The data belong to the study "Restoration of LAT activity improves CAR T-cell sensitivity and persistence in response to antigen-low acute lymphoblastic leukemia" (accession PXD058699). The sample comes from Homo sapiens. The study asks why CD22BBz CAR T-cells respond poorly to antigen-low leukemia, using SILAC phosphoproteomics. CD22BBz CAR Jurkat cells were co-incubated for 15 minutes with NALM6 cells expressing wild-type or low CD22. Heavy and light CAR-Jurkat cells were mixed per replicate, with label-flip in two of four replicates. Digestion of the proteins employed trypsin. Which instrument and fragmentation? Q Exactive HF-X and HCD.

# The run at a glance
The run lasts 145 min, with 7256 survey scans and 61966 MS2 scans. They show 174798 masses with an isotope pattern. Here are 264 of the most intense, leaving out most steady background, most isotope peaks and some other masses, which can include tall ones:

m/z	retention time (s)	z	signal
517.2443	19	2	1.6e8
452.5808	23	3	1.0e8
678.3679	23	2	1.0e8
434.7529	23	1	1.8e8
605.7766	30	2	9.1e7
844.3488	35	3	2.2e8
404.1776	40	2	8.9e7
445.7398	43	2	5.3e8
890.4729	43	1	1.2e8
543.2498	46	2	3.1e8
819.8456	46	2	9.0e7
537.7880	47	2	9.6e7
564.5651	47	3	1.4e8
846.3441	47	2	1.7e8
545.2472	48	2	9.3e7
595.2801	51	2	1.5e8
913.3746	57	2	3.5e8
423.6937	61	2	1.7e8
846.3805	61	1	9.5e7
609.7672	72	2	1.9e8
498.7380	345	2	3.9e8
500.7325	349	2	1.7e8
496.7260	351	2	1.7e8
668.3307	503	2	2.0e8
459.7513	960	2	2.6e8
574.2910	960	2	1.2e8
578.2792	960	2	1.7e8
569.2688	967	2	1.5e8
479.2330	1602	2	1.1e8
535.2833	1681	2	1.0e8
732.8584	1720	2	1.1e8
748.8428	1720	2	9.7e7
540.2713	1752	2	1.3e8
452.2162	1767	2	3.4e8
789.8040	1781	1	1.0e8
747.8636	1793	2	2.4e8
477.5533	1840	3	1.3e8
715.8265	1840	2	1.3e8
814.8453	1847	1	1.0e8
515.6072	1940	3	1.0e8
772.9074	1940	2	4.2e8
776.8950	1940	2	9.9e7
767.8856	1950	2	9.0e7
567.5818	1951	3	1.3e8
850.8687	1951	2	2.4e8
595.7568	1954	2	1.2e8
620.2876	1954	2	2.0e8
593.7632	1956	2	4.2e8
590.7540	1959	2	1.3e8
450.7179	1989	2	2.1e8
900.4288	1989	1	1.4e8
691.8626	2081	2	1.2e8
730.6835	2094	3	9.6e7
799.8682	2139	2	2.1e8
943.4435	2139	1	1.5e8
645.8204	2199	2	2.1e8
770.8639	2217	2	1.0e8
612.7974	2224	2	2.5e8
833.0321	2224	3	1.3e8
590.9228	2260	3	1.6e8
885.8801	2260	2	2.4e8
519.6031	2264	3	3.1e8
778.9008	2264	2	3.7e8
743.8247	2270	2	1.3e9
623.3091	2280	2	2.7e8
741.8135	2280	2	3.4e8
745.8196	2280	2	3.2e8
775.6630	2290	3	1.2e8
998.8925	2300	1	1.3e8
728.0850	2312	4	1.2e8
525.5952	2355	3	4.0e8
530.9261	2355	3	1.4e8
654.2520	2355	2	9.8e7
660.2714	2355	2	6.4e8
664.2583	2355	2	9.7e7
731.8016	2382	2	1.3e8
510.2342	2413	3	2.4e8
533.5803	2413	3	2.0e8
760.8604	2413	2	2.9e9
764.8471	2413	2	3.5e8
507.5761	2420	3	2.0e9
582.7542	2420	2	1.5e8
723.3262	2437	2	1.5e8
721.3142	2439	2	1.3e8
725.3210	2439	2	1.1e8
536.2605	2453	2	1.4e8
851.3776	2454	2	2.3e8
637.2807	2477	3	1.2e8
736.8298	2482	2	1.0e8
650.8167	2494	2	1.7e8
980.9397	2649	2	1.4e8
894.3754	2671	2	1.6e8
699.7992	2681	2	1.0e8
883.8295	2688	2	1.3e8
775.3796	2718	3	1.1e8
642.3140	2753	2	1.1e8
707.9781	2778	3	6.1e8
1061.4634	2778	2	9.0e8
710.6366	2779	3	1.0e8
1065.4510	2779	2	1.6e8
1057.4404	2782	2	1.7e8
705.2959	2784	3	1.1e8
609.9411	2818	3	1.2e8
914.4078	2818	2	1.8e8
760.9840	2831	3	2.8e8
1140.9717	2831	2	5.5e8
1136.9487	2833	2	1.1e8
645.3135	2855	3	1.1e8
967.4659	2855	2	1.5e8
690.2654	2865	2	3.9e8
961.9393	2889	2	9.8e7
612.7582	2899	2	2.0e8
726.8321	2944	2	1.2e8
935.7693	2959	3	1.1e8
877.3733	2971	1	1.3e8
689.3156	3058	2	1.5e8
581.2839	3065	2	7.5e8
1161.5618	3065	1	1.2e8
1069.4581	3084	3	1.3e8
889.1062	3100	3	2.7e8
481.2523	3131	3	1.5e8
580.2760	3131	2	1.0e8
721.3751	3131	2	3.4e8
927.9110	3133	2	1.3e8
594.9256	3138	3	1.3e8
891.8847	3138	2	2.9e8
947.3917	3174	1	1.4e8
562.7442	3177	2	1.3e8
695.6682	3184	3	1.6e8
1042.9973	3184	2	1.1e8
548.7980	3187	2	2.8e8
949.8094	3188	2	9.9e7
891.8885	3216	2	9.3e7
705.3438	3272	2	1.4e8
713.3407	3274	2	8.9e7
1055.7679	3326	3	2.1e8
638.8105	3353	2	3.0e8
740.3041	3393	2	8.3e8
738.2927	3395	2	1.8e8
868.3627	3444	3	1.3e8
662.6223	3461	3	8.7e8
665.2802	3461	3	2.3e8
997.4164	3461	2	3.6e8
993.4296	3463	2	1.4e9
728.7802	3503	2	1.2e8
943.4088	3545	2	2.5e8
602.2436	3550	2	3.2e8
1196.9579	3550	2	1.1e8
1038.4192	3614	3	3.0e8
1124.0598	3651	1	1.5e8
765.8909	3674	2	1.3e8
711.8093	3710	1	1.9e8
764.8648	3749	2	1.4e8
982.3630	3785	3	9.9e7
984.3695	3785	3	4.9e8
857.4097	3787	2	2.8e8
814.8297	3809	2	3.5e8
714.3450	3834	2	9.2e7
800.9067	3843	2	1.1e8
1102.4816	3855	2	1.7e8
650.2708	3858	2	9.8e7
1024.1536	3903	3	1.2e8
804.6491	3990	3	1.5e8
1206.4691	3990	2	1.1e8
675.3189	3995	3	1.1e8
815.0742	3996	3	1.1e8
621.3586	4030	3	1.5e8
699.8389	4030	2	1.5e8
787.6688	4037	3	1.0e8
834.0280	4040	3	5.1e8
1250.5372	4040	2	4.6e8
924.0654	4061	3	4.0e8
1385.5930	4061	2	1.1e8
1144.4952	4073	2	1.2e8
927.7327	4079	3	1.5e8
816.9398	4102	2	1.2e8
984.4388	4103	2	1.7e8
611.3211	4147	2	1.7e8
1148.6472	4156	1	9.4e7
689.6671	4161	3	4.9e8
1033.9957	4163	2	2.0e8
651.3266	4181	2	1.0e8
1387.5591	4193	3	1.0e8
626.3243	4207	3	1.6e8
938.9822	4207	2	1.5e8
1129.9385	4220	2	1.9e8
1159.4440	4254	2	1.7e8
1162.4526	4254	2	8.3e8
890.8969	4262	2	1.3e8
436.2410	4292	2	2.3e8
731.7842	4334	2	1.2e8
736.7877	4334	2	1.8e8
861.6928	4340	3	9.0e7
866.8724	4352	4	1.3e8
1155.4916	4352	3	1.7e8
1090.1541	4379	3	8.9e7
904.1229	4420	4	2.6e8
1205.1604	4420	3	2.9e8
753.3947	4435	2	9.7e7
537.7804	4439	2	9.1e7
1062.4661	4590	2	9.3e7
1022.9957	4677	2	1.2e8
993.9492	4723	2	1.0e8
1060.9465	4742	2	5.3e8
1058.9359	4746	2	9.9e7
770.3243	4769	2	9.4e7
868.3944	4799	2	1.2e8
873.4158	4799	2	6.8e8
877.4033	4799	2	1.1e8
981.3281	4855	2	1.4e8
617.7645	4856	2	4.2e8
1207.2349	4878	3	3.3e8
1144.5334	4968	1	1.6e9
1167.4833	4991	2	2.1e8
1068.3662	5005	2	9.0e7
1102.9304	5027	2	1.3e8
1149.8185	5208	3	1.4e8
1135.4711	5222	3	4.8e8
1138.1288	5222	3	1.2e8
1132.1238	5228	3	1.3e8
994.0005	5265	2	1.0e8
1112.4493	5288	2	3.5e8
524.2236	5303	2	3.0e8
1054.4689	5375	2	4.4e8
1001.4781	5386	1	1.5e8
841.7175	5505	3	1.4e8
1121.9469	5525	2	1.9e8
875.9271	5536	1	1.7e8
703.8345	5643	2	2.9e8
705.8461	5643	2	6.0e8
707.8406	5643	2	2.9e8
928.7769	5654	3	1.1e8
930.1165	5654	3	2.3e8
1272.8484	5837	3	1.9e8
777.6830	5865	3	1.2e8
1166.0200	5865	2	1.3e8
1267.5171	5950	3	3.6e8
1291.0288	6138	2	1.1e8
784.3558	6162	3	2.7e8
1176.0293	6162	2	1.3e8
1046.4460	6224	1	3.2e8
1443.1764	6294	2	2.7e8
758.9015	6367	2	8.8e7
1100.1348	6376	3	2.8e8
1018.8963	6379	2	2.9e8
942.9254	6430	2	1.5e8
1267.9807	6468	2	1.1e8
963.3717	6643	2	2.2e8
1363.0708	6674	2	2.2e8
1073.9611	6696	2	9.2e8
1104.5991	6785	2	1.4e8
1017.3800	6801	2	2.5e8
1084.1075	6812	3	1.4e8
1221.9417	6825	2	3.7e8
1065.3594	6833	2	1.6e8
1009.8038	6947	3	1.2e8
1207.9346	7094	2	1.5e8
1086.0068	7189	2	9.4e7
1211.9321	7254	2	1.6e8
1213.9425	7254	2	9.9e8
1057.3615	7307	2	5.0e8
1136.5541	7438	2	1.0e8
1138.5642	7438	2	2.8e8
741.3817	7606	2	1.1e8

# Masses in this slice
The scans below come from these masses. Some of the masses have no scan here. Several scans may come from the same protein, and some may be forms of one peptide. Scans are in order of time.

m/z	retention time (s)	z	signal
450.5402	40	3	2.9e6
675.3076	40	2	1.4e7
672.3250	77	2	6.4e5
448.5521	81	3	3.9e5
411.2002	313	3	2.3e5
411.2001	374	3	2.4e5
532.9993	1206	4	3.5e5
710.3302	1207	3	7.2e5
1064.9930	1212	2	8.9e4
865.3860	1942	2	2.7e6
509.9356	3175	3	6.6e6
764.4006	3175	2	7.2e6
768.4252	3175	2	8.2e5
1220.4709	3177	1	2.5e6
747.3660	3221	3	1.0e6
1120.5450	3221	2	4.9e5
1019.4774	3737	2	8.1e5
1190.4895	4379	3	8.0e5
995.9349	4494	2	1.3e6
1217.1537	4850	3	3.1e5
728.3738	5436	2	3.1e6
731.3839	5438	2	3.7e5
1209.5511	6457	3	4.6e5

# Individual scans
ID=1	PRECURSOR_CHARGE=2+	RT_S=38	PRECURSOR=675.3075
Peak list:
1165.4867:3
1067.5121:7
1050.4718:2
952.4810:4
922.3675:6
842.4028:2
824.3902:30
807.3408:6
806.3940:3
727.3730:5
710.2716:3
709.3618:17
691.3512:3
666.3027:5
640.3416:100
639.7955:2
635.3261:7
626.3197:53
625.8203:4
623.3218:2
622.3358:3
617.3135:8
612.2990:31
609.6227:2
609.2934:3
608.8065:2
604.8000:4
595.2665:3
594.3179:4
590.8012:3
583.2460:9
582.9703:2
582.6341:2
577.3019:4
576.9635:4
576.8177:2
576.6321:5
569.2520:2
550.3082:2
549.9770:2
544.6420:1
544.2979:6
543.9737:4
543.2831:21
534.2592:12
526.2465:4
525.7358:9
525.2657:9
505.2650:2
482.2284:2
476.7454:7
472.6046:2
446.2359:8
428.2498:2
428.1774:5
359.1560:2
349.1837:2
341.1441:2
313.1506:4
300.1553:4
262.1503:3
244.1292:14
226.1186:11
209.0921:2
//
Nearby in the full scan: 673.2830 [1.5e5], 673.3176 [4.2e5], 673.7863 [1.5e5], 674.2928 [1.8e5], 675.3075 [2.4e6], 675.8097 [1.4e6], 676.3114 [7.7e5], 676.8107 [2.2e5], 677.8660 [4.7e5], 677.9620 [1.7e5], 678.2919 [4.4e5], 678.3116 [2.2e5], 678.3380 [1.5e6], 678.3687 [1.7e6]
Peak identities: 244.13 internal DK | 262.15 y2 | 300.16 b3 | 349.18 y3 | 359.16 internal DKD | 428.25 b4 | 446.24 y4 | 476.75 y9-H3PO4++ | 525.27 b5-H2O | 525.74 y9++ | 526.25 b5-NH3 | 534.26 y10-H3PO4++ | 543.28 b5 | 583.25 y10++ | 590.80 y11-H3PO4++ | 612.30 b6-H3PO4 | 622.34 y6-H2O | 623.32 y6-NH3 | 626.32 precursor-H3PO4++ | 639.80 y11++ | 640.34 y6 | 666.30 precursor-H2O++ | 709.36 b7-H3PO4 | 710.27 b6 | 806.39 b8-H3PO4 | 807.34 b7 | 824.39 y8-H3PO4 | 922.37 y8 | 952.48 y9-H3PO4 | 1050.47 y9 | 1067.51 y10-H3PO4 | 1165.49 y10
Matches:
- ALDKDS[Phospho]PPPSSR, 99%
Protein: B-cell lymphoma/leukemia 11B (BCL11B, Q9C0K0)

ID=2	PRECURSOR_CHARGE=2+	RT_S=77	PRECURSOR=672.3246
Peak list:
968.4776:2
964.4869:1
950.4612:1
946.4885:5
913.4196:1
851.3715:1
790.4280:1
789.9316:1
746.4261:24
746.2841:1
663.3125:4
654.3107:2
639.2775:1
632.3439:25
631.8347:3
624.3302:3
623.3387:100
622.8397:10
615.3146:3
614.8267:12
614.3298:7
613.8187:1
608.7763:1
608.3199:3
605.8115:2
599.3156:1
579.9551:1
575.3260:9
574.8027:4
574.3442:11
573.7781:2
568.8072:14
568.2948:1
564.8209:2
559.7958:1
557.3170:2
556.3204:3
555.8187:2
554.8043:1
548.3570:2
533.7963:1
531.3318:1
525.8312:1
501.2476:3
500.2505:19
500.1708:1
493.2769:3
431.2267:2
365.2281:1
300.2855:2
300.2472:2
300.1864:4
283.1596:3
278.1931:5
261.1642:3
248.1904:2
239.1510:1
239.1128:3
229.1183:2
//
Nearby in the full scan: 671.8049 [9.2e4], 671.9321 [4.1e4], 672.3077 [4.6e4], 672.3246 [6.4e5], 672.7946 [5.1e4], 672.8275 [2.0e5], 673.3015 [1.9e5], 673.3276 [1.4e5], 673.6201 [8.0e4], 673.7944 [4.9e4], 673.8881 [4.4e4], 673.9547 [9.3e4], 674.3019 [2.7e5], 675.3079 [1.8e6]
Peak identities: 261.16 y2-NH3 | 278.19 y2 | 283.16 b2-NH3 | 300.19 b2 | 365.23 y3 | 431.23 b3 | 493.28 y5 | 500.25 b4-H3PO4 | 554.80 y11-H3PO4++ | 574.34 y6-H2O | 575.33 y6-NH3 | 623.34 precursor-H3PO4++ | 632.34 y7-NH3 | 654.31 b6-H3PO4 | 663.31 precursor-H2O++ | 746.43 y8 | 851.37 b7 | 913.42 y9 | 946.49 y10-H3PO4 | 968.48 b10-H3PO4
Matches:
- HR[Label:13C(6)]MS[Phospho]PGVAGSPR[Label:13C(6)], 99%
Protein: Nuclear receptor coactivator 2 (NCOA2, Q15596)

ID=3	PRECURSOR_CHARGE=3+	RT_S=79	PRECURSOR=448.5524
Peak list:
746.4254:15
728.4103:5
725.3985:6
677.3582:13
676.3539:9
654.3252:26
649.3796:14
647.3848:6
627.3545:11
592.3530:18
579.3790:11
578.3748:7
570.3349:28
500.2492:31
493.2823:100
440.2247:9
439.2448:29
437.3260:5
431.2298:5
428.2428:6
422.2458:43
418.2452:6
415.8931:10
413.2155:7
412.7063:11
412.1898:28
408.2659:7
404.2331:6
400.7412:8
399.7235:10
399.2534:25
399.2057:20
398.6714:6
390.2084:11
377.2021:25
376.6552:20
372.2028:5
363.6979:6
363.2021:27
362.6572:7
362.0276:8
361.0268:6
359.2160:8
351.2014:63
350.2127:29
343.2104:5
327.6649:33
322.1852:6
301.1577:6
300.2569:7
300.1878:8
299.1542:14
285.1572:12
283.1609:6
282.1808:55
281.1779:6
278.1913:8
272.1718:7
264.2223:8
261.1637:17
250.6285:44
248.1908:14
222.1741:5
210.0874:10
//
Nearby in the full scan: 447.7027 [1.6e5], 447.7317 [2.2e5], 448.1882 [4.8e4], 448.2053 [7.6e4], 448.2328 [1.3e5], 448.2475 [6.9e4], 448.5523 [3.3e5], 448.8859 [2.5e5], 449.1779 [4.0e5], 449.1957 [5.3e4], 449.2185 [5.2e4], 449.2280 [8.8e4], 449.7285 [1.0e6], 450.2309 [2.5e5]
The same neutral mass as scan 2, at another charge and at about the same time. The peaks in common include that scan's b2, b3, y2, y5 and y8.
Peak identities: 250.63 b4-H3PO4++ | 261.16 y2-NH3 | 278.19 y2 | 282.18 b2-H2O | 283.16 b2-NH3 | 285.16 internal GVAG | 299.15 b5-H3PO4++ | 300.19 b2 | 327.66 b6-H3PO4++ | 376.66 b6++ | 377.20 b7-H3PO4++ | 404.23 y4-H2O | 413.22 b3-H2O | 415.89 precursor-H3PO4+++ | 422.25 y4 | 431.23 b3 | 493.28 y5 | 500.25 b4-H3PO4 | 592.35 y6 | 649.38 y7 | 654.33 b6-H3PO4 | 728.41 y8-H2O | 746.43 y8
Matches:
- HR[Label:13C(6)]MS[Phospho]PGVAGSPR[Label:13C(6)], 99%
Protein: Nuclear receptor coactivator 2 (NCOA2, Q15596)

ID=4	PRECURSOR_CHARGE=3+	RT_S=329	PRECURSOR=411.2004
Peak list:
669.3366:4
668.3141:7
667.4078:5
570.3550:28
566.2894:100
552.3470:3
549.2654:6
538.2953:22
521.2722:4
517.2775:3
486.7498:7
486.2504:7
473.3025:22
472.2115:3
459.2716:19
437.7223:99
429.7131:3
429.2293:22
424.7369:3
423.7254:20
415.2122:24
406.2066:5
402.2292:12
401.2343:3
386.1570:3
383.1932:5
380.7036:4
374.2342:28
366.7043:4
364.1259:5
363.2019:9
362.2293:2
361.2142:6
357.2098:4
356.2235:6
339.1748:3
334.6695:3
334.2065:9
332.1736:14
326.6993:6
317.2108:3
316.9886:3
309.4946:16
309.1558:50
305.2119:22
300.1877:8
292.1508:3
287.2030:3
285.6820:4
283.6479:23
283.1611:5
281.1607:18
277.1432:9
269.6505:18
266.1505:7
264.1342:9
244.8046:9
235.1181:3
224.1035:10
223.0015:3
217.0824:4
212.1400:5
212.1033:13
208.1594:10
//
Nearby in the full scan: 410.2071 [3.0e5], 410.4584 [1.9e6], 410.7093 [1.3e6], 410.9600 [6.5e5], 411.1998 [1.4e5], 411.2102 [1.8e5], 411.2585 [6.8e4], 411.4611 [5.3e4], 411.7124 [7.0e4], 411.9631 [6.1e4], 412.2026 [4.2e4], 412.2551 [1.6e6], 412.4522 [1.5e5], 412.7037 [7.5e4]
Peak identities: 332.17 y6++ | 380.70 y7++ | 429.23 y8++ | 486.25 y9++ | 486.75 y9++ iso1
Matches:
- EMNPPSPSNPR[Label:13C(6)], 25%
Protein: Protein CFAP20DC (CFAP20DC, Q6ZVT6), if the peptide is right

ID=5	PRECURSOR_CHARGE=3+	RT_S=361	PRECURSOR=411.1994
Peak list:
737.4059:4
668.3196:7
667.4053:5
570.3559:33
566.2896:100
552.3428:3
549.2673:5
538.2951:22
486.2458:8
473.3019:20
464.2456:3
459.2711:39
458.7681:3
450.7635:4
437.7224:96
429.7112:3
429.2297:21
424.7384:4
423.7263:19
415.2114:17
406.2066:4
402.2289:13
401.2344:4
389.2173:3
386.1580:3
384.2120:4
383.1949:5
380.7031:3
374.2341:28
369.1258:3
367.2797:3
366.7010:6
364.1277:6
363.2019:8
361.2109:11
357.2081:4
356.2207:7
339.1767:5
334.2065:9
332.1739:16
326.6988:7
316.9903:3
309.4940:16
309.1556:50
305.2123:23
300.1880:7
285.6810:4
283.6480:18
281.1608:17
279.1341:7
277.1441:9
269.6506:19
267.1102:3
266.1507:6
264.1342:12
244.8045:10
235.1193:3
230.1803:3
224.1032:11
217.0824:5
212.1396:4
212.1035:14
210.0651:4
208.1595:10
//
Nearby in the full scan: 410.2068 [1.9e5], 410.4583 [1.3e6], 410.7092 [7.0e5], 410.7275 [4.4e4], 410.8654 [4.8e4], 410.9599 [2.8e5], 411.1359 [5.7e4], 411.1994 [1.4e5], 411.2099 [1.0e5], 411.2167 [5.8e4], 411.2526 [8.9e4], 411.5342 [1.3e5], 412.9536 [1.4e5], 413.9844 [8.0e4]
Peak identities: 332.17 y6++ | 380.70 y7++ | 429.23 y8++ | 486.25 y9++
Matches:
- EMNPPSPSNPR[Label:13C(6)], 35%
Protein: Protein CFAP20DC (CFAP20DC, Q6ZVT6), if the peptide is right

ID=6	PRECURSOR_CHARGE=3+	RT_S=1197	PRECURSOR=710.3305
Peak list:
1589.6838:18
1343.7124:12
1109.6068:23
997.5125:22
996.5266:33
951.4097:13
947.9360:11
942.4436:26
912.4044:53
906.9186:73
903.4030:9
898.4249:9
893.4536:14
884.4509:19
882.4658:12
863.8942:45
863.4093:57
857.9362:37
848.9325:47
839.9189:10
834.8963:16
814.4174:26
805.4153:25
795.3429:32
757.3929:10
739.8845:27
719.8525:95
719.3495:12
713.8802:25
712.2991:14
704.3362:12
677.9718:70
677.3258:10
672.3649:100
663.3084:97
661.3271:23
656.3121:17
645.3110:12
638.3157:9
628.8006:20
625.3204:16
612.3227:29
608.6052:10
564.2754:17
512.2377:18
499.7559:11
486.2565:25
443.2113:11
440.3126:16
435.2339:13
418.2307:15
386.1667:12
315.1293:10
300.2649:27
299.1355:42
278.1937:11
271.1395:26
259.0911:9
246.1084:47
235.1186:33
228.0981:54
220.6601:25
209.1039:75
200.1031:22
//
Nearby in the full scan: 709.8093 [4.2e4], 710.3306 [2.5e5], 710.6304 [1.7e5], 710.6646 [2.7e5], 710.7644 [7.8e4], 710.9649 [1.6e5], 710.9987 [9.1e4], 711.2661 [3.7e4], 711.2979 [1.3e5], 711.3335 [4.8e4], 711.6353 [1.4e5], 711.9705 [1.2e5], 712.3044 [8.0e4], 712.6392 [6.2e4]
Peak identities: 228.10 b3-H2O | 246.11 b3 | 299.14 b4-H2O | 386.17 b5-H2O | 418.23 y4 | 672.36 y14++ | 704.34 precursor-H2O+++ | 713.88 y15-H3PO4++ | 757.39 y16-H3PO4++ | 814.42 y18-H3PO4++ | 834.90 y17++ | 857.94 y19-H3PO4++ | 863.41 y18++ | 893.45 y20-H3PO4++ | 906.92 y19++ | 942.44 y20++ | 996.53 y11 | 1109.61 y12 | 1343.71 y14
Matches:
- SGTASGGST[Phospho]PHLGGPGPGRPSSK, 95%
Protein: B-cell lymphoma/leukemia 11B (BCL11B, Q9C0K0)

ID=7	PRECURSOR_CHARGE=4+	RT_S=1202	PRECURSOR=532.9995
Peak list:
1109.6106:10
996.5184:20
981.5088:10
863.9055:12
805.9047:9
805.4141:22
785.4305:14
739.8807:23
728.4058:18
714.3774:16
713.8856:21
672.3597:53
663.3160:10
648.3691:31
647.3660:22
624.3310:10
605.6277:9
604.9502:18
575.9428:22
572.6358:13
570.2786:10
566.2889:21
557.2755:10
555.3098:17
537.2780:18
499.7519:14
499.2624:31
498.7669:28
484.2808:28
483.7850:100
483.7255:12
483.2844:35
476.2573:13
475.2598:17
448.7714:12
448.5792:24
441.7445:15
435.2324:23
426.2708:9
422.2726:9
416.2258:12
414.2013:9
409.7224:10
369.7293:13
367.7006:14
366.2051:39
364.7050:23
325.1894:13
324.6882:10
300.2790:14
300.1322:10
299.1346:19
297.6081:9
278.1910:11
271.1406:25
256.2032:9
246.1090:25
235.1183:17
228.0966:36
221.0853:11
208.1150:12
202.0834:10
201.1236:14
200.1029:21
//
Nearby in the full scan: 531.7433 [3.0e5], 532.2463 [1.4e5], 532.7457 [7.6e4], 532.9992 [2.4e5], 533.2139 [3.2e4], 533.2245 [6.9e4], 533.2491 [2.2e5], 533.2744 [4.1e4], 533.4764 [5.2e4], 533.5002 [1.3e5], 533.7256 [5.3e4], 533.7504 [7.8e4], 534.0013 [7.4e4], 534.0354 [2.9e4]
Same neutral mass as scan 6, at another charge and at about the same time. Recurring here: that scan's b3, y11, y12 and y14++.
Peak identities: 202.08 internal SGG | 228.10 b3-H2O | 246.11 b3 | 299.13 b4-H2O | 325.19 internal LGGP | 364.71 y7++ | 416.23 y13+++ | 441.74 y9++ | 448.58 y14+++ | 498.77 y11++ | 555.31 y12++ | 575.94 y18+++ | 604.95 y19+++ | 672.36 y14++ | 713.89 y15-H3PO4++ | 728.41 y7 | 785.43 y8 | 996.52 y11 | 1109.61 y12
Matches:
- SGTASGGST[Phospho]PHLGGPGPGRPSSK, 75%
- SGTASGGS[Phospho]TPHLGGPGPGRPSSK, 10%
- SGTAS[Phospho]GGSTPHLGGPGPGRPSSK, 5%
Protein: B-cell lymphoma/leukemia 11B (BCL11B, Q9C0K0)

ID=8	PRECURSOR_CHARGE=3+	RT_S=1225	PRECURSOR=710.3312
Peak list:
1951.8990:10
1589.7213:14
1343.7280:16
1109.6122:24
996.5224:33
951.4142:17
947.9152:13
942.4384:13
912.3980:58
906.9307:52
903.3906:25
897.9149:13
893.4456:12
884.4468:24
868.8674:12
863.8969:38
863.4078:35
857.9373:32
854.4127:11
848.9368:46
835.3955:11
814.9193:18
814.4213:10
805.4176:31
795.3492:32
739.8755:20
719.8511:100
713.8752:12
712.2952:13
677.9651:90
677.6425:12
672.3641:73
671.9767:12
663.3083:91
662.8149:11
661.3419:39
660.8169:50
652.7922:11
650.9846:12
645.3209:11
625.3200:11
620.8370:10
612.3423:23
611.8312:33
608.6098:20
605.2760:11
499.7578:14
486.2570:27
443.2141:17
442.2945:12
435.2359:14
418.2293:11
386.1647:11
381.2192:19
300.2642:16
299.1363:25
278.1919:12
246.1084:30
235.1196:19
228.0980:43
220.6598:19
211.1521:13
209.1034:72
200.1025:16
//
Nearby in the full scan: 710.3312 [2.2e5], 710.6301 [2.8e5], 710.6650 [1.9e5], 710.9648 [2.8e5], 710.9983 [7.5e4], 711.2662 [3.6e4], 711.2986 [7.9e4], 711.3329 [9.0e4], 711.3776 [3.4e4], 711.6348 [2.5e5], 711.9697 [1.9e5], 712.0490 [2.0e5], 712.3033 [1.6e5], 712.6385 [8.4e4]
Same precursor as scan 6 and at about the same time. Shared peaks include that scan's y4, y11, y12, y14, y14++, y18++, y19++ and y20++.
Peak identities: 228.10 b3-H2O | 246.11 b3 | 299.14 b4-H2O | 386.16 b5-H2O | 418.23 y4 | 672.36 y14++ | 713.88 y15-H3PO4++ | 814.42 y18-H3PO4++ | 814.92 y18-H3PO4++ iso1 | 857.94 y19-H3PO4++ | 863.41 y18++ | 893.45 y20-H3PO4++ | 897.91 y19-H2O++ | 906.93 y19++ | 942.44 y20++ | 996.52 y11 | 1109.61 y12 | 1343.73 y14
Matches:
- SGTASGGST[Phospho]PHLGGPGPGRPSSK, 80%
- SGTASGGS[Phospho]TPHLGGPGPGRPSSK, 5%
Protein: B-cell lymphoma/leukemia 11B (BCL11B, Q9C0K0)

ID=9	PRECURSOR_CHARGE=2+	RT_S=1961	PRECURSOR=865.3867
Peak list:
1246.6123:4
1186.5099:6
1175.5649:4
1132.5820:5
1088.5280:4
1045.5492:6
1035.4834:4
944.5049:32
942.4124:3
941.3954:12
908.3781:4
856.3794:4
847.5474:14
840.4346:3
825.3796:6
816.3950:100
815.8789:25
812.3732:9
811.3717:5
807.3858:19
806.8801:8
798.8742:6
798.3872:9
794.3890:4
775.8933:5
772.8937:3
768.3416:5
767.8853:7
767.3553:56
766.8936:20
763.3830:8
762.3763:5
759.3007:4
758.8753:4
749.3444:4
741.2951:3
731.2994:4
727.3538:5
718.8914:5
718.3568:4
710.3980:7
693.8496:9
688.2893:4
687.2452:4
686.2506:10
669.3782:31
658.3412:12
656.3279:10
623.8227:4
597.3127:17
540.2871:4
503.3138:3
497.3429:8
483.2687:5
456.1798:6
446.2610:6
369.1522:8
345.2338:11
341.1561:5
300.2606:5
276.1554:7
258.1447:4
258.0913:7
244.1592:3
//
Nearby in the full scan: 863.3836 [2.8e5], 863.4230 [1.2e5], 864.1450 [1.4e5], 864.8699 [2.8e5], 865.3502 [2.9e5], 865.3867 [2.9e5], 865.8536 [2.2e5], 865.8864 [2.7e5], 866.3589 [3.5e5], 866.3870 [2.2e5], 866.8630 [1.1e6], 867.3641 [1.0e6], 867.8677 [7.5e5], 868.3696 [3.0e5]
Compared with scan 6, this peptide measures about 399.21 Da lighter. Shifted by that mass: scan 6's y11 to 597.31 (y7 here), y12 to 710.40 (y8 here), y14 to 944.50 (y10 here).
Peak identities: 483.27 y5 | 540.29 y6 | 597.31 y7 | 623.82 y14++ | 658.34 y15-H3PO4++ | 688.29 b9-H3PO4 | 693.85 y16-H3PO4++ | 710.40 y8 | 772.89 y18-H3PO4++ | 816.40 precursor-H3PO4++ | 856.38 precursor-H2O++ | 944.50 y10 | 1035.48 b12-H3PO4 | 1045.55 y11 | 1132.58 y12 | 1246.61 y14
Matches:
- SGTAS[Phospho]GGSTPHLGGPGPGR, 60%
- S[Phospho]GTASGGSTPHLGGPGPGR, 30%
- SGT[Phospho]ASGGSTPHLGGPGPGR, 10%
Protein: B-cell lymphoma/leukemia 11B (BCL11B, Q9C0K0)

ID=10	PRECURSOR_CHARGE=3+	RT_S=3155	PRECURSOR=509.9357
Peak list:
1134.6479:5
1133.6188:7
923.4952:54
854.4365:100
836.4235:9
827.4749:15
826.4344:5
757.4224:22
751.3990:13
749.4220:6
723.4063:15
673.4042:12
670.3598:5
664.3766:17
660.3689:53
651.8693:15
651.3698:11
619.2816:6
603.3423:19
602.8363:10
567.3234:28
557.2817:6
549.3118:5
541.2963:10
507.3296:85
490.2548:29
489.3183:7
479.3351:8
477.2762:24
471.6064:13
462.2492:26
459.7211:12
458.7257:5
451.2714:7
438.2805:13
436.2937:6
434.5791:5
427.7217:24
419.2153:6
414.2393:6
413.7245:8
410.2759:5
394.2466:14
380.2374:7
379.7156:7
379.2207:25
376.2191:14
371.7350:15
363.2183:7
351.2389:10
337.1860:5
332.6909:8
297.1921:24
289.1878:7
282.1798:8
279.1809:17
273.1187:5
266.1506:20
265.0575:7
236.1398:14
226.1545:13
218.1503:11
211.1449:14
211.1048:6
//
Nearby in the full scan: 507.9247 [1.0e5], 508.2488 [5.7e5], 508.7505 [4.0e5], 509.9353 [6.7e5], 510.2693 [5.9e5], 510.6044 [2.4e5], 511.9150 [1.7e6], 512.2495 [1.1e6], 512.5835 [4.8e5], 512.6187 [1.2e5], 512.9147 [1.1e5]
Peak identities: 211.14 internal PL | 218.15 y2 | 226.15 b2 | 265.06 internal PS[Phospho] | 266.15 internal PAP | 273.12 internal NSA | 279.18 b3-H2O | 282.18 internal APL | 289.19 y3 | 297.19 b3 | 376.22 y4 | 394.25 b4 | 413.72 y9-H3PO4++ | 414.24 b9-H3PO4++ | 462.25 y10-H3PO4++ | 477.28 precursor-H3PO4+++ | 479.34 a5 | 489.32 b5-H2O | 507.33 b5 | 567.32 y12-H3PO4++ | 602.84 y13-H3PO4++ | 603.34 y6 | 651.37 y14-H3PO4++ | 651.87 y14-H3PO4++ iso1 | 660.37 y7 | 673.40 b7-H3PO4 | 757.42 y8 | 826.43 y9-H3PO4 | 827.47 b9-H3PO4 | 923.50 y10-H3PO4
Matches:
- KPAPLPS[Phospho]PGLNSAAK, 99%
Protein: B-cell lymphoma/leukemia 11B (BCL11B, Q9C0K0)

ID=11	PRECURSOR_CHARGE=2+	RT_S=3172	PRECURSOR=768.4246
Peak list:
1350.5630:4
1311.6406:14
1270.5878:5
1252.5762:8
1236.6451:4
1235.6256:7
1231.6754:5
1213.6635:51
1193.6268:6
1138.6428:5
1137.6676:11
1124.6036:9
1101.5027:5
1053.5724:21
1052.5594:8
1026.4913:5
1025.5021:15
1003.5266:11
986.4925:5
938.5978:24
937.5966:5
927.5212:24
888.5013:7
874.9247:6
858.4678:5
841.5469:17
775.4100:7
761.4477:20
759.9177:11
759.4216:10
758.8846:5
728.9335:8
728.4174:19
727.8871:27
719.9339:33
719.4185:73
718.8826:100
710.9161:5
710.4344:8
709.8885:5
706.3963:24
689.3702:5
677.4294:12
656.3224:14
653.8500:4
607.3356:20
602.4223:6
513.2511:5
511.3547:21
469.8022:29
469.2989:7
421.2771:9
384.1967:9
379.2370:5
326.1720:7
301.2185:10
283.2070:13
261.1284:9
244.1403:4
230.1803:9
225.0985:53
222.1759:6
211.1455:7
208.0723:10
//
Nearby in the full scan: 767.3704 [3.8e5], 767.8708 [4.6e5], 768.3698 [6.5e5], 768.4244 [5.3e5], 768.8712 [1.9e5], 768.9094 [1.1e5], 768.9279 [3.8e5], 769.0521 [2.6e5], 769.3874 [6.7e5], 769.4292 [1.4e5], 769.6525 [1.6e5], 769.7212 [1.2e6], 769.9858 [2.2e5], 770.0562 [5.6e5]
Peak identities: 222.18 y2 | 230.18 b2 | 283.21 b3-H2O | 301.22 b3 | 379.24 internal PAPL | 511.35 b5 | 513.25 y10++ | 653.85 y13++ | 677.43 b7-H3PO4 | 759.42 precursor-H2O++ | 759.92 precursor-NH3++ | 761.45 y8 | 775.41 b7 | 927.52 y10-H3PO4 | 1025.50 y10 | 1137.67 y12-H3PO4 | 1235.63 y12
Matches:
- K[Label:2H(4)]PAPLPS[Phospho]PGLNSAAK[Label:2H(4)], 60%
Protein: B-cell lymphoma/leukemia 11B (BCL11B, Q9C0K0), if the peptide is right

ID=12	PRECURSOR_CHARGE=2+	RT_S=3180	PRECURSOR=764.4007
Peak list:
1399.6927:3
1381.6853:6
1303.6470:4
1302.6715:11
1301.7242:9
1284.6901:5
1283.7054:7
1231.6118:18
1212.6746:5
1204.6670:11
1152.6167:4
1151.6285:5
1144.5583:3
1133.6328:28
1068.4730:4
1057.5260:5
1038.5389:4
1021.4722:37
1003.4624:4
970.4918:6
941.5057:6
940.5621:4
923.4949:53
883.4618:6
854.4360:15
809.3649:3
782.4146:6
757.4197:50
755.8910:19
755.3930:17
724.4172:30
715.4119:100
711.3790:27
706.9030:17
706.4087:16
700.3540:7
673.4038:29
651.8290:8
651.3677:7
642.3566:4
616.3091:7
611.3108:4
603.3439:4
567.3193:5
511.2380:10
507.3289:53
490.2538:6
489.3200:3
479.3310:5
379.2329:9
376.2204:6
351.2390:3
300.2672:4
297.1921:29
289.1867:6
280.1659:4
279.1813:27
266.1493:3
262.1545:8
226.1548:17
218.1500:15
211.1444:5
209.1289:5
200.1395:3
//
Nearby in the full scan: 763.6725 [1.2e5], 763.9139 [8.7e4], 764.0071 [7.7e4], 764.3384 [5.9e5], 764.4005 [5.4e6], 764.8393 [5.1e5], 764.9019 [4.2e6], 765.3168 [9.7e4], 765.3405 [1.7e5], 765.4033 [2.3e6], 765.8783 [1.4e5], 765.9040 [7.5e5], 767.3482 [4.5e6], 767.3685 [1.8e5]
The same neutral mass as scan 10, at another charge and at about the same time. Shared peaks include that scan's b2, b3, b5, y2, y3, y4, y6 and y8.
Peak identities: 200.14 y2-H2O | 209.13 b2-NH3 | 211.14 internal PL | 218.15 y2 | 226.15 b2 | 266.15 internal PAP | 279.18 b3-H2O | 280.17 b3-NH3 | 289.19 y3 | 297.19 b3 | 376.22 y4 | 379.23 internal PAPL | 479.33 a5 | 489.32 b5-H2O | 507.33 b5 | 511.24 y10++ | 567.32 y12-H3PO4++ | 603.34 y6 | 611.31 b12-H2O++ | 616.31 y12++ | 642.36 y7-H2O | 651.37 y14-H3PO4++ | 651.83 y13++ | 673.40 b7-H3PO4 | 700.35 y14++ | 715.41 precursor-H3PO4++ | 755.39 precursor-H2O++ | 755.89 precursor-NH3++ | 757.42 y8 | 923.49 y10-H3PO4 | 940.56 b10-H3PO4 | 1003.46 y10-H2O | 1021.47 y10 | 1038.54 b10 | 1133.63 y12-H3PO4 | 1204.67 y13-H3PO4 | 1212.67 b13-H3PO4 | 1231.61 y12 | 1283.71 b14-H3PO4 | 1301.72 y14-H3PO4 | 1381.69 b14 | 1399.69 y14
Matches:
- KPAPLPS[Phospho]PGLNSAAK, 99%
Protein: B-cell lymphoma/leukemia 11B (BCL11B, Q9C0K0)

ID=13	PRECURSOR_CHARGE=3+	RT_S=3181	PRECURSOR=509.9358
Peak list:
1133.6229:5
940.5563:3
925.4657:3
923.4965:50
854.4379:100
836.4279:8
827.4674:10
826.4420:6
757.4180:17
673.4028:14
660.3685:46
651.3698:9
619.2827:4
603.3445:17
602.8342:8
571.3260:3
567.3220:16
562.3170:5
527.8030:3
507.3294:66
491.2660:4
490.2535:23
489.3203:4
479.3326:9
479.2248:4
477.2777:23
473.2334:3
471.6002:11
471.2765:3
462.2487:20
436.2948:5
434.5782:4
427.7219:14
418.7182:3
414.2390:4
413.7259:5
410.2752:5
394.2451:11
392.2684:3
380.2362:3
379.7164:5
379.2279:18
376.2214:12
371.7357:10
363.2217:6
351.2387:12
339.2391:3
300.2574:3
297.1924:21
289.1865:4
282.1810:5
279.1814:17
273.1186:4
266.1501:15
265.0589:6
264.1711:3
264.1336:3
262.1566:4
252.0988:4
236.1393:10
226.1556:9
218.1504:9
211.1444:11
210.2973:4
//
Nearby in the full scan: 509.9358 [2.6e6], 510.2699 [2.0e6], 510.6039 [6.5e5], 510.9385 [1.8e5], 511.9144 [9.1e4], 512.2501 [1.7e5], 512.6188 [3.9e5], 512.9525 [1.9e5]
Same precursor as scan 10 and at about the same time. The peaks in common include scan 10's b4, b5, y2, y3, y4, y6, y7 and y8.
Peak identities: 211.14 internal PL | 218.15 y2 | 226.16 b2 | 265.06 internal PS[Phospho] | 266.15 internal PAP | 273.12 internal NSA | 279.18 b3-H2O | 282.18 internal APL | 289.19 y3 | 297.19 b3 | 376.22 y4 | 394.25 b4 | 413.73 y9-H3PO4++ | 414.24 b9-H3PO4++ | 462.25 y10-H3PO4++ | 473.23 y5-NH3 | 477.28 precursor-H3PO4+++ | 479.33 a5 | 489.32 b5-H2O | 507.33 b5 | 527.80 b11-H3PO4++ | 567.32 y12-H3PO4++ | 571.33 b12-H3PO4++ | 602.83 y13-H3PO4++ | 603.34 y6 | 651.37 y14-H3PO4++ | 660.37 y7 | 673.40 b7-H3PO4 | 757.42 y8 | 826.44 y9-H3PO4 | 827.47 b9-H3PO4 | 923.50 y10-H3PO4 | 925.47 b9 | 940.56 b10-H3PO4 | 1133.62 y12-H3PO4
Matches:
- KPAPLPS[Phospho]PGLNSAAK, 99%
Protein: B-cell lymphoma/leukemia 11B (BCL11B, Q9C0K0)

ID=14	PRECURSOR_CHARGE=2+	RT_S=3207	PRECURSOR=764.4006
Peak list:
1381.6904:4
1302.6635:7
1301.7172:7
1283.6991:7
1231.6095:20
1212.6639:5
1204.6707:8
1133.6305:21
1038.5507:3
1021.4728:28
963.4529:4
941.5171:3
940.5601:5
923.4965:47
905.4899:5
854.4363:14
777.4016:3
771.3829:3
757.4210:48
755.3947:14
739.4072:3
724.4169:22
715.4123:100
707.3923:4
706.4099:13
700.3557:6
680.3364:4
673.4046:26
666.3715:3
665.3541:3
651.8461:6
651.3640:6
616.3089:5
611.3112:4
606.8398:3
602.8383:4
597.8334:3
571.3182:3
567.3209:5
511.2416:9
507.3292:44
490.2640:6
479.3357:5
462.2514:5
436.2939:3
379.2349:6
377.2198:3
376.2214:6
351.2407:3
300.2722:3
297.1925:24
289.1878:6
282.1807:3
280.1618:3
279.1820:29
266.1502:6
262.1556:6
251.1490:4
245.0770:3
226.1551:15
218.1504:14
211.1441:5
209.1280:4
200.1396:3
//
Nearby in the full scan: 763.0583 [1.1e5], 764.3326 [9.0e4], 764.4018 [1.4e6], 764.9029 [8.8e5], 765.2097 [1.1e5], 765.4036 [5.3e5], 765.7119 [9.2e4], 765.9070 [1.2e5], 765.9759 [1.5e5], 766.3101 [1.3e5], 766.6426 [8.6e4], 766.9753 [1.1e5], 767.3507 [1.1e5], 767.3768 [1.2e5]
The same precursor as scan 12 and at about the same time. Recurring here: scan 12's y3, y4, y8, y10, y10++, y12, y12++ and y14++.
Peak identities: 200.14 y2-H2O | 209.13 b2-NH3 | 211.14 internal PL | 218.15 y2 | 226.16 b2 | 266.15 internal PAP | 279.18 b3-H2O | 282.18 internal APL | 289.19 y3 | 297.19 b3 | 376.22 y4 | 377.22 b4-NH3 | 379.23 internal PAPL | 462.25 y10-H3PO4++ | 479.34 a5 | 490.26 y5 | 507.33 b5 | 511.24 y10++ | 567.32 y12-H3PO4++ | 571.32 b12-H3PO4++ | 602.84 y13-H3PO4++ | 606.84 b13-H3PO4++ | 611.31 b12-H2O++ | 616.31 y12++ | 651.36 y14-H3PO4++ | 673.40 b7-H3PO4 | 700.36 y14++ | 715.41 precursor-H3PO4++ | 739.41 y8-H2O | 755.39 precursor-H2O++ | 757.42 y8 | 771.38 b7 | 923.50 y10-H3PO4 | 940.56 b10-H3PO4 | 1021.47 y10 | 1038.55 b10 | 1133.63 y12-H3PO4 | 1204.67 y13-H3PO4 | 1231.61 y12 | 1301.72 y14-H3PO4 | 1381.69 b14
Matches:
- KPAPLPS[Phospho]PGLNSAAK, 99%
Protein: B-cell lymphoma/leukemia 11B (BCL11B, Q9C0K0)

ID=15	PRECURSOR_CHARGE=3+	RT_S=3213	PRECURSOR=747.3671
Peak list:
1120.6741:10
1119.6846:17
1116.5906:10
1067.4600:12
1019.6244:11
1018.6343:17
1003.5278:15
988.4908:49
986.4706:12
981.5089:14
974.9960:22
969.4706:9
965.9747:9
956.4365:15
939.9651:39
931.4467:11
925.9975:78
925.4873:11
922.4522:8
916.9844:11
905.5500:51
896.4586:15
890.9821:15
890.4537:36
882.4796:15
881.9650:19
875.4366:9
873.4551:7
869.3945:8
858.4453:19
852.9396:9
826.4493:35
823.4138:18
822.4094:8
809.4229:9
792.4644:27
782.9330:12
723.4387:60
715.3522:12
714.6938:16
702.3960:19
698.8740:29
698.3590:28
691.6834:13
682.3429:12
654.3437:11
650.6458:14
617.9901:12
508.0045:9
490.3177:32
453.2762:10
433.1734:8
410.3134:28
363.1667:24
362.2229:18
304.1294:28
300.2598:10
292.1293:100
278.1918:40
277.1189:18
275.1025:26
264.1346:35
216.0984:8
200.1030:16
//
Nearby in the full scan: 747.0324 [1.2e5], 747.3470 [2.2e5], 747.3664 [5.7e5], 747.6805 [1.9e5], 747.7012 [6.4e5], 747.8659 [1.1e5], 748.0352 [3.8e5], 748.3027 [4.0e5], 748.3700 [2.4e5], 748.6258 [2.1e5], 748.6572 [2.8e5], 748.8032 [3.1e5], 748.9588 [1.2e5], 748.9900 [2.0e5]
Peak identities: 200.10 internal QA | 216.10 internal QS | 264.13 a2 | 275.10 b2-NH3 | 278.19 y2 | 292.13 b2 | 362.22 y6++ | 363.17 b3 | 410.31 y3 | 453.28 y8-H3PO4++ | 723.44 y6 | 782.93 y14-H3PO4++ | 792.46 y7-H3PO4 | 823.41 y14-NH3++ | 826.45 y15-H3PO4++ | 875.44 y15++ | 905.55 y8-H3PO4 | 926.00 y17-H3PO4++ | 965.97 y17-H2O++ | 1003.53 y8 | 1018.63 y9-H3PO4 | 1119.68 y10-H3PO4
Matches:
- YQAQSSTEQTLLS[Phospho]PSEK[Label:2H(4)]PR[Label:13C(6)], 99%
Protein: E3 ubiquitin-protein ligase TRIM41 (TRIM41, Q8WV44)

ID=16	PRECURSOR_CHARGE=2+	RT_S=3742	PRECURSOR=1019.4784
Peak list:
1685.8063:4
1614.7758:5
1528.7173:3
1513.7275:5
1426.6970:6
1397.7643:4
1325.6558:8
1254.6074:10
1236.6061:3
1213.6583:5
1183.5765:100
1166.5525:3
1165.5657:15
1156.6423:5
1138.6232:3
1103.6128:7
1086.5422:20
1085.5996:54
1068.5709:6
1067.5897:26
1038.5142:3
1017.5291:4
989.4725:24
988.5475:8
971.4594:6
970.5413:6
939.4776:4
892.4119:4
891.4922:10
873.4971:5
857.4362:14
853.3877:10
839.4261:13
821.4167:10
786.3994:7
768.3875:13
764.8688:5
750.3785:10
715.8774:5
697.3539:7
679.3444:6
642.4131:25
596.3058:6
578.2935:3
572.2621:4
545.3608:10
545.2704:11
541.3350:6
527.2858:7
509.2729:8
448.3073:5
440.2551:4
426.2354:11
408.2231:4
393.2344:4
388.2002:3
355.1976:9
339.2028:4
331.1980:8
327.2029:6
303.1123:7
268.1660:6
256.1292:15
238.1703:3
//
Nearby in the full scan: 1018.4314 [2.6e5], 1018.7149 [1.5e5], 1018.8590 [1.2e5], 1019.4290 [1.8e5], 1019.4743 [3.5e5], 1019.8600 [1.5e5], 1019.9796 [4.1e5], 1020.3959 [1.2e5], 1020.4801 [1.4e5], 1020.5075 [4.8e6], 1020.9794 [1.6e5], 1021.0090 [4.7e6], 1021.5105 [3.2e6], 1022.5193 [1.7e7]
Peak identities: 238.17 y2 | 303.11 b3 | 448.31 y4 | 509.27 y9++ | 545.36 y5 | 642.41 y6 | 1017.53 y9 | 1213.66 y11
Matches:
- MGNLQNS[Phospho]PVNM[Oxidation]NPPPLSK[Label:2H(4)], 80%
Protein: Nuclear receptor coactivator 2 (NCOA2, Q15596), if the peptide is right

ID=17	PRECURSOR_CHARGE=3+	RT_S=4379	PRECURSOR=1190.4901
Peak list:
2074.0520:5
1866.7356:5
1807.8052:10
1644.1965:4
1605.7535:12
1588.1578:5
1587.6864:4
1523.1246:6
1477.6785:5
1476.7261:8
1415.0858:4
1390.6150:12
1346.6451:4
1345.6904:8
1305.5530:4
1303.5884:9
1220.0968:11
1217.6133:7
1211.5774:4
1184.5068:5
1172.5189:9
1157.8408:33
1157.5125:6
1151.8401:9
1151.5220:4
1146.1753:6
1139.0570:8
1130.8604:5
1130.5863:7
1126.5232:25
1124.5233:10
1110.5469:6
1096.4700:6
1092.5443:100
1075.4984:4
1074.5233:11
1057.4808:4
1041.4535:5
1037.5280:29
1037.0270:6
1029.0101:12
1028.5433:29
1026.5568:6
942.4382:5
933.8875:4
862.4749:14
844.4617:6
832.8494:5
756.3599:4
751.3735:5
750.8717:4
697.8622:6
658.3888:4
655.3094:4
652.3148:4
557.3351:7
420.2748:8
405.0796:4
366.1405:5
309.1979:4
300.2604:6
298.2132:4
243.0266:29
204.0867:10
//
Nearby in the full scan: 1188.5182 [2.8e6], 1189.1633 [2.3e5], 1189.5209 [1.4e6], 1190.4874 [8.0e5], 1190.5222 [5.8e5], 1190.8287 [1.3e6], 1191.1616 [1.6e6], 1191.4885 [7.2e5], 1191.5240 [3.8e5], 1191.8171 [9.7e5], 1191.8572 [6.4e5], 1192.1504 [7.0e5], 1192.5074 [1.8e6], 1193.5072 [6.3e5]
Peak identities: 298.21 b3 | 420.27 y4-H3PO4 | 557.34 y5-H3PO4 | 655.31 y5 | 658.39 y6-H3PO4 | 756.36 y6 | 832.85 y15-H3PO4++ | 844.46 b8-H2O | 862.47 b8 | 933.89 y17-H3PO4++ | 942.44 y7 | 1041.45 b18++ | 1057.48 y8 | 1074.52 y9-H3PO4 | 1157.84 precursor-H3PO4+++ | 1184.51 precursor-H2O+++ | 1217.61 b11 | 1303.59 y12-H3PO4 | 1345.69 b12 | 1390.62 y13-H3PO4 | 1415.09 y25-H3PO4++ | 1476.73 b13 | 1523.12 y27-H3PO4++ | 1605.75 b14 | 1644.20 y29-H3PO4++ | 1807.81 b16 | 1866.74 y17-H3PO4
Matches:
- IALESEGR[Label:13C(6)]PEEQMESDNC[Carbamidomethyl]SGGDDDWTHLSS[Phospho]K[Label:2H(4)], 55%
- IALESEGR[Label:13C(6)]PEEQMESDNC[Carbamidomethyl]SGGDDDWTHLS[Phospho]SK[Label:2H(4)], 40%
Protein: Sequestosome-1 (SQSTM1, Q13501)

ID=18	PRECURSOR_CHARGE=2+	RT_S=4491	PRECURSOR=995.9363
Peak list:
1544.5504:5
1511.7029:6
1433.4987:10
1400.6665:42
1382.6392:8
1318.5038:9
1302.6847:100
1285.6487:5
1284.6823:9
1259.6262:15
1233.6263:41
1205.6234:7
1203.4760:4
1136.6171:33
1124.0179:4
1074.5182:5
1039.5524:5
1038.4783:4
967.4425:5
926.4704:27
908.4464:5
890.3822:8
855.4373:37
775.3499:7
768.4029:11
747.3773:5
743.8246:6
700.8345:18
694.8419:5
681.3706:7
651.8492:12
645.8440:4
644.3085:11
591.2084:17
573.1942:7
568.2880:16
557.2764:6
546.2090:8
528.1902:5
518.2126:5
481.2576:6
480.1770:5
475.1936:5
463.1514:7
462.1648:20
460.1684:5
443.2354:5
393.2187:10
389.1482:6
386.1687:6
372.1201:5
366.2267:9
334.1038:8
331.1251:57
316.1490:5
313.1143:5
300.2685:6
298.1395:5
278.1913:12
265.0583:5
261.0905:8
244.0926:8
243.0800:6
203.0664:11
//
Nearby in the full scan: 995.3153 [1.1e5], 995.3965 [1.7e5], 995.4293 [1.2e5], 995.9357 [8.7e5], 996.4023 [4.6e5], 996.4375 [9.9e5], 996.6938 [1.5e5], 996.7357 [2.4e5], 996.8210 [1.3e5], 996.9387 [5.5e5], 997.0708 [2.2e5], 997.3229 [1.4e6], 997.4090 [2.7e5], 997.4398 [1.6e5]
Peak identities: 203.07 b2 | 243.08 internal ME-H2O | 244.09 internal DQ | 261.09 internal ME | 265.06 internal PS[Phospho] | 298.14 internal LSD-H2O | 313.11 b3-H2O | 316.15 internal LSD | 331.13 b3 | 366.23 y3 | 389.15 internal QME | 462.16 b4 | 475.19 internal PS[Phospho]PL | 481.26 y4 | 568.29 y5 | 573.19 b5-H2O | 591.21 b5 | 651.85 y13-H3PO4++ | 681.37 y6 | 700.83 y13++ | 768.40 y7 | 855.44 y8 | 926.47 y9 | 1039.55 y10 | 1136.62 y11 | 1205.62 y12-H3PO4 | 1302.68 y13-H3PO4 | 1382.64 y13-H2O | 1400.67 y13 | 1511.70 y14-H2O
Matches:
- SDQMEPS[Phospho]PLASSLSDTNK[Label:2H(4)], 99%
Protein: Nuclear receptor coactivator 2 (NCOA2, Q15596)

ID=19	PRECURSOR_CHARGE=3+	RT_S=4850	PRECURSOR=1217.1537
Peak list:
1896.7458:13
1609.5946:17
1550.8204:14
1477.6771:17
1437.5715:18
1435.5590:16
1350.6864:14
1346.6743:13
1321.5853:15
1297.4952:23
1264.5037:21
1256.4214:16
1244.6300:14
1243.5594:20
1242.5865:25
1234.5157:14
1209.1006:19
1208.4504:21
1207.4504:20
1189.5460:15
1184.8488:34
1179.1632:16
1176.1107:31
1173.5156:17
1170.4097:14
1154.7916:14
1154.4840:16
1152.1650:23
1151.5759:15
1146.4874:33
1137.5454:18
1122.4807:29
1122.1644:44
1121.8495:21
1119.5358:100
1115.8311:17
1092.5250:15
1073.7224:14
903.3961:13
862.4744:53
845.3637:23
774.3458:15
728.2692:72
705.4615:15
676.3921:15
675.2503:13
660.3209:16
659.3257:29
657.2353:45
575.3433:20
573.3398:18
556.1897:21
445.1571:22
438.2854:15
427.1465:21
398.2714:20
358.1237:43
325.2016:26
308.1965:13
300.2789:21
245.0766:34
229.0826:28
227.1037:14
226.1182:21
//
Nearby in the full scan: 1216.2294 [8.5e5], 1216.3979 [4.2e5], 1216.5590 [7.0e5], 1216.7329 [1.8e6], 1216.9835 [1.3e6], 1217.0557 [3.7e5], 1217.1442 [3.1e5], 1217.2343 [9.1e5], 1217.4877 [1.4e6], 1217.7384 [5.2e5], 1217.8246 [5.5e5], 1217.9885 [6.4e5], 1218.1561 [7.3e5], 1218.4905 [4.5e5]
Peak identities: 325.20 y3 | 438.29 y4 | 575.34 y5 | 676.39 y6 | 862.47 y7 | 1092.53 y9 | 1189.55 y10-H2O | 1321.59 y12 | 1435.56 y24++
Matches:
- IALES[Phospho]EGR[Label:13C(6)]PEEQMESDNC[Carbamidomethyl]S[Phospho]GGDDDWTHLSSK[Label:2H(4)], 45%
- IALES[Phospho]EGR[Label:13C(6)]PEEQMES[Phospho]DNC[Carbamidomethyl]SGGDDDWTHLSSK[Label:2H(4)], 40%
- IALESEGR[Label:13C(6)]PEEQMES[Phospho]DNC[Carbamidomethyl]S[Phospho]GGDDDWTHLSSK[Label:2H(4)], 5%
Protein: Sequestosome-1 (SQSTM1, Q13501)

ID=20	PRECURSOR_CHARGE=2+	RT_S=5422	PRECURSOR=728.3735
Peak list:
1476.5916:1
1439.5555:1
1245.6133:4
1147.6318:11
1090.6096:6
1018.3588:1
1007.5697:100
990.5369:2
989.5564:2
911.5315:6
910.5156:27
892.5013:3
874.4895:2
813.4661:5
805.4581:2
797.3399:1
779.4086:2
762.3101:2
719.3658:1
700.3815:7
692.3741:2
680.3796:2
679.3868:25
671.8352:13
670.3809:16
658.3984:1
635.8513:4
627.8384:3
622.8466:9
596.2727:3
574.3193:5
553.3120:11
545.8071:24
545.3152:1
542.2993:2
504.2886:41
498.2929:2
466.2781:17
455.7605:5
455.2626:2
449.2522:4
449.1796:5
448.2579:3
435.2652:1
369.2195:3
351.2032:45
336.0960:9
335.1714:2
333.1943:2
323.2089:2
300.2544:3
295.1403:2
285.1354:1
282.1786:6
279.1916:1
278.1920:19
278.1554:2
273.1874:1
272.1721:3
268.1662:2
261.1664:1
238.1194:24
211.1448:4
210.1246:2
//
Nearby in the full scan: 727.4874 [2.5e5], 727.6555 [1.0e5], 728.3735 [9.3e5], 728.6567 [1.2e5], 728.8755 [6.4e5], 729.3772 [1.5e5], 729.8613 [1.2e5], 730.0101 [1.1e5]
Peak identities: 211.14 b2 | 268.17 b3 | 272.17 y2 | 336.10 internal PGT[Phospho] | 351.20 b4-H3PO4 | 369.22 y3 | 448.26 b5-H3PO4 | 449.18 b4 | 449.25 y4-NH3 | 455.76 y8++ | 466.28 y4 | 504.29 y9++ | 542.30 internal PPLFS | 545.32 b6-H3PO4 | 545.81 y10-H3PO4++ | 553.31 y5 | 574.32 y11-H3PO4++ | 622.85 y12-H3PO4++ | 658.40 b7-H3PO4 | 671.84 y12++ | 679.39 precursor-H3PO4++ | 700.38 y6 | 719.37 precursor-H2O++ | 805.46 b8-H3PO4 | 813.47 y7 | 892.50 b9-H3PO4 | 910.52 y8 | 989.56 b10-H3PO4 | 990.54 y9-NH3 | 1007.57 y9 | 1090.61 y10-H3PO4 | 1147.63 y11-H3PO4 | 1245.61 y11
Matches:
- LPGT[Phospho]PPLFSPPPR, 99%
Protein: B-cell lymphoma/leukemia 11B (BCL11B, Q9C0K0)

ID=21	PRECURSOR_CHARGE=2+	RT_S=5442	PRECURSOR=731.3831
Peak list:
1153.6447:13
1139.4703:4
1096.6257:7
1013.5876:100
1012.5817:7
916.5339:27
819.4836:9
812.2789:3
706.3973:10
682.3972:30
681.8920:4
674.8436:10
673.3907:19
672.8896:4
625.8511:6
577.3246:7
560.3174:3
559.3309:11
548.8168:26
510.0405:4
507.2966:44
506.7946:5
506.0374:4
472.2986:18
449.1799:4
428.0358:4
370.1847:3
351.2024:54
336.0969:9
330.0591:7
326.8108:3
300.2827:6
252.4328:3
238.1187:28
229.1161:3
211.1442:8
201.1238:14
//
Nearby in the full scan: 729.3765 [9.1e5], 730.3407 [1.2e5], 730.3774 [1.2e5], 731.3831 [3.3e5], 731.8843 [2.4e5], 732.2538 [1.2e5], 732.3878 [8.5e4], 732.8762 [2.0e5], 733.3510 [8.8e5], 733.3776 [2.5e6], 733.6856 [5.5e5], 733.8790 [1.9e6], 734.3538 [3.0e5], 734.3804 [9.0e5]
Against scan 20, the neutral mass is about 6.02 Da heavier. Shared peaks include scan 20's b2 and b4. Shifted by that mass: that scan's y4 to 472.30, y5 to 559.33, y6 to 706.40, y7 to 819.48, y8 to 916.53.
Peak identities: 211.14 b2 | 336.10 internal PGT[Phospho] | 351.20 b4-H3PO4 | 449.18 b4 | 472.30 y4 | 507.30 y9++ | 548.82 y10-H3PO4++ | 559.33 y5 | 577.32 y11-H3PO4++ | 625.85 y12-H3PO4++ | 674.84 y12++ | 682.40 precursor-H3PO4++ | 706.40 y6 | 819.48 y7 | 916.53 y8 | 1013.59 y9 | 1096.63 y10-H3PO4 | 1153.64 y11-H3PO4
Matches:
- LPGT[Phospho]PPLFSPPPR[Label:13C(6)], 99%
Protein: B-cell lymphoma/leukemia 11B (BCL11B, Q9C0K0)

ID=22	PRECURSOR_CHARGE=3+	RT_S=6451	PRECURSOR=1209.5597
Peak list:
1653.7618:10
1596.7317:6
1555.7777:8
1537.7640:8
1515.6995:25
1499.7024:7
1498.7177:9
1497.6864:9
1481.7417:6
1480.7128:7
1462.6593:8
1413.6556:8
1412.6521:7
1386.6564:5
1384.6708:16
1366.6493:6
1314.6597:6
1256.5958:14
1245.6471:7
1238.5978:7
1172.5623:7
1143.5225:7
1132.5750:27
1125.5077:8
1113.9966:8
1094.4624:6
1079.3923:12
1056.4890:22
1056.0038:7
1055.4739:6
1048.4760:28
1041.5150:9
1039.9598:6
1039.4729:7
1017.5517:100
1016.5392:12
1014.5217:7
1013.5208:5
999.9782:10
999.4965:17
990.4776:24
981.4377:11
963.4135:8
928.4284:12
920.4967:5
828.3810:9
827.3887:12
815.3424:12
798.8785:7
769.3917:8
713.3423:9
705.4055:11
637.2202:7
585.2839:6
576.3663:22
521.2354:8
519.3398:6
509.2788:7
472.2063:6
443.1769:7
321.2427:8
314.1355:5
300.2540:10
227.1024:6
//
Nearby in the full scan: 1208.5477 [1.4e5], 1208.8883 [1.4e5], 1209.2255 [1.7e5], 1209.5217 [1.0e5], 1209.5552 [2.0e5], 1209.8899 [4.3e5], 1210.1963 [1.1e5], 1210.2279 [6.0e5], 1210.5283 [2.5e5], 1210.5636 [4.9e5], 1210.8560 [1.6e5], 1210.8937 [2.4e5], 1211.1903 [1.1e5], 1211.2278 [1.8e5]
Peak identities: 227.10 internal PE | 314.14 internal PES | 321.24 y3 | 443.18 internal PESE | 472.21 internal PSTGE | 509.28 y10++ | 519.34 y5 | 576.37 y6 | 585.28 internal PSTGEL | 705.41 y7 | 798.88 y15++ | 815.34 b8 | 827.39 y16++ | 920.50 y9 | 928.43 b9 | 999.50 y20-H3PO4++ | 1017.55 y10 | 1039.47 b10-NH3 | 1039.96 y20-NH3++ | 1048.48 y20++ | 1056.49 b10 | 1125.51 b11-H2O | 1132.58 y11 | 1143.52 b11 | 1238.60 b12-H2O | 1245.65 y12 | 1256.60 b12 | 1314.66 y13-H3PO4 | 1366.65 b13-H2O | 1384.67 b13 | 1412.65 y13 | 1413.66 y13 iso1 | 1462.66 y27-NH3++ | 1499.70 y14 | 1555.78 y16-H3PO4 | 1596.73 y15 | 1653.76 y16
Matches:
- EVDPSTGELQSLQM[Oxidation]PESEGPSS[Phospho]LDPSQEGPTGLK[Label:2H(4)], 65%
- EVDPSTGELQSLQM[Oxidation]PESEGPS[Phospho]SLDPSQEGPTGLK[Label:2H(4)], 20%
Protein: Sequestosome-1 (SQSTM1, Q13501)

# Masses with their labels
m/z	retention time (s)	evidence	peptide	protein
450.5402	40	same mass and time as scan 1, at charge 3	ALDKDS[Phospho]PPPSSR	BCL11B
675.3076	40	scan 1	ALDKDS[Phospho]PPPSSR	BCL11B
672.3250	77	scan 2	HR[Label:13C(6)]MS[Phospho]PGVAGSPR[Label:13C(6)]	NCOA2
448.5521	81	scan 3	HR[Label:13C(6)]MS[Phospho]PGVAGSPR[Label:13C(6)]	NCOA2
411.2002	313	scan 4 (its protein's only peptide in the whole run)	EMNPPSPSNPR[Label:13C(6)] (only a guess)	CFAP20DC, if the peptide is right (rests on one peptide)
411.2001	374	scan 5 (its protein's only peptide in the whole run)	EMNPPSPSNPR[Label:13C(6)] (only a guess)	CFAP20DC, if the peptide is right (rests on one peptide)
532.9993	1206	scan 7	SGTASGGST[Phospho]PHLGGPGPGRPSSK (site uncertain)	BCL11B
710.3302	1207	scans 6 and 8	SGTASGGST[Phospho]PHLGGPGPGRPSSK	BCL11B
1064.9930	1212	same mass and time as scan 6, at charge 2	SGTASGGST[Phospho]PHLGGPGPGRPSSK	BCL11B
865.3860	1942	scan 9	SGTAS[Phospho]GGSTPHLGGPGPGR (site uncertain)	BCL11B
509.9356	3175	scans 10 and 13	KPAPLPS[Phospho]PGLNSAAK	BCL11B
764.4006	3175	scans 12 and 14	KPAPLPS[Phospho]PGLNSAAK	BCL11B
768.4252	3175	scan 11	K[Label:2H(4)]PAPLPS[Phospho]PGLNSAAK[Label:2H(4)] (uncertain)	BCL11B, if the peptide is right
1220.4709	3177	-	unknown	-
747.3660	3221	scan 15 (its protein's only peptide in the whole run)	YQAQSSTEQTLLS[Phospho]PSEK[Label:2H(4)]PR[Label:13C(6)]	TRIM41 (rests on one peptide)
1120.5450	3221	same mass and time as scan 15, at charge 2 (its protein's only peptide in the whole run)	YQAQSSTEQTLLS[Phospho]PSEK[Label:2H(4)]PR[Label:13C(6)]	TRIM41 (rests on one peptide)
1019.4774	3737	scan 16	MGNLQNS[Phospho]PVNM[Oxidation]NPPPLSK[Label:2H(4)] (uncertain)	NCOA2, if the peptide is right
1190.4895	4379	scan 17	IALESEGR[Label:13C(6)]PEEQMESDNC[Carbamidomethyl]SGGDDDWTHLSS[Phospho]K[Label:2H(4)] (site uncertain)	SQSTM1
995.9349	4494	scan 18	SDQMEPS[Phospho]PLASSLSDTNK[Label:2H(4)]	NCOA2
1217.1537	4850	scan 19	IALES[Phospho]EGR[Label:13C(6)]PEEQMESDNC[Carbamidomethyl]S[Phospho]GGDDDWTHLSSK[Label:2H(4)] (site uncertain)	SQSTM1
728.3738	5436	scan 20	LPGT[Phospho]PPLFSPPPR	BCL11B
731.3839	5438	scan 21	LPGT[Phospho]PPLFSPPPR[Label:13C(6)]	BCL11B
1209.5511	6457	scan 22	EVDPSTGELQSLQM[Oxidation]PESEGPSS[Phospho]LDPSQEGPTGLK[Label:2H(4)] (site uncertain)	SQSTM1

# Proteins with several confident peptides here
- Scans 1, 6, 7, 8, 9, 10, 12, 13, 14, 20 and 21: 5 peptides of B-cell lymphoma/leukemia 11B (BCL11B, Q9C0K0). These scans cover residues 92-103, 310-322, 672-686 and 768-790 of its 894 residues. Scan 11 may belong here too.
- Scans 2, 3 and 18: 2 peptides of Nuclear receptor coactivator 2 (NCOA2, Q15596). These scans cover residues 490-501 and 649-666 of its 1464 residues. Scan 16 may belong here too.
- Scans 17, 19 and 22: 2 peptides of Sequestosome-1 (SQSTM1, Q13501). These scans cover residues 314-378 of its 440 residues.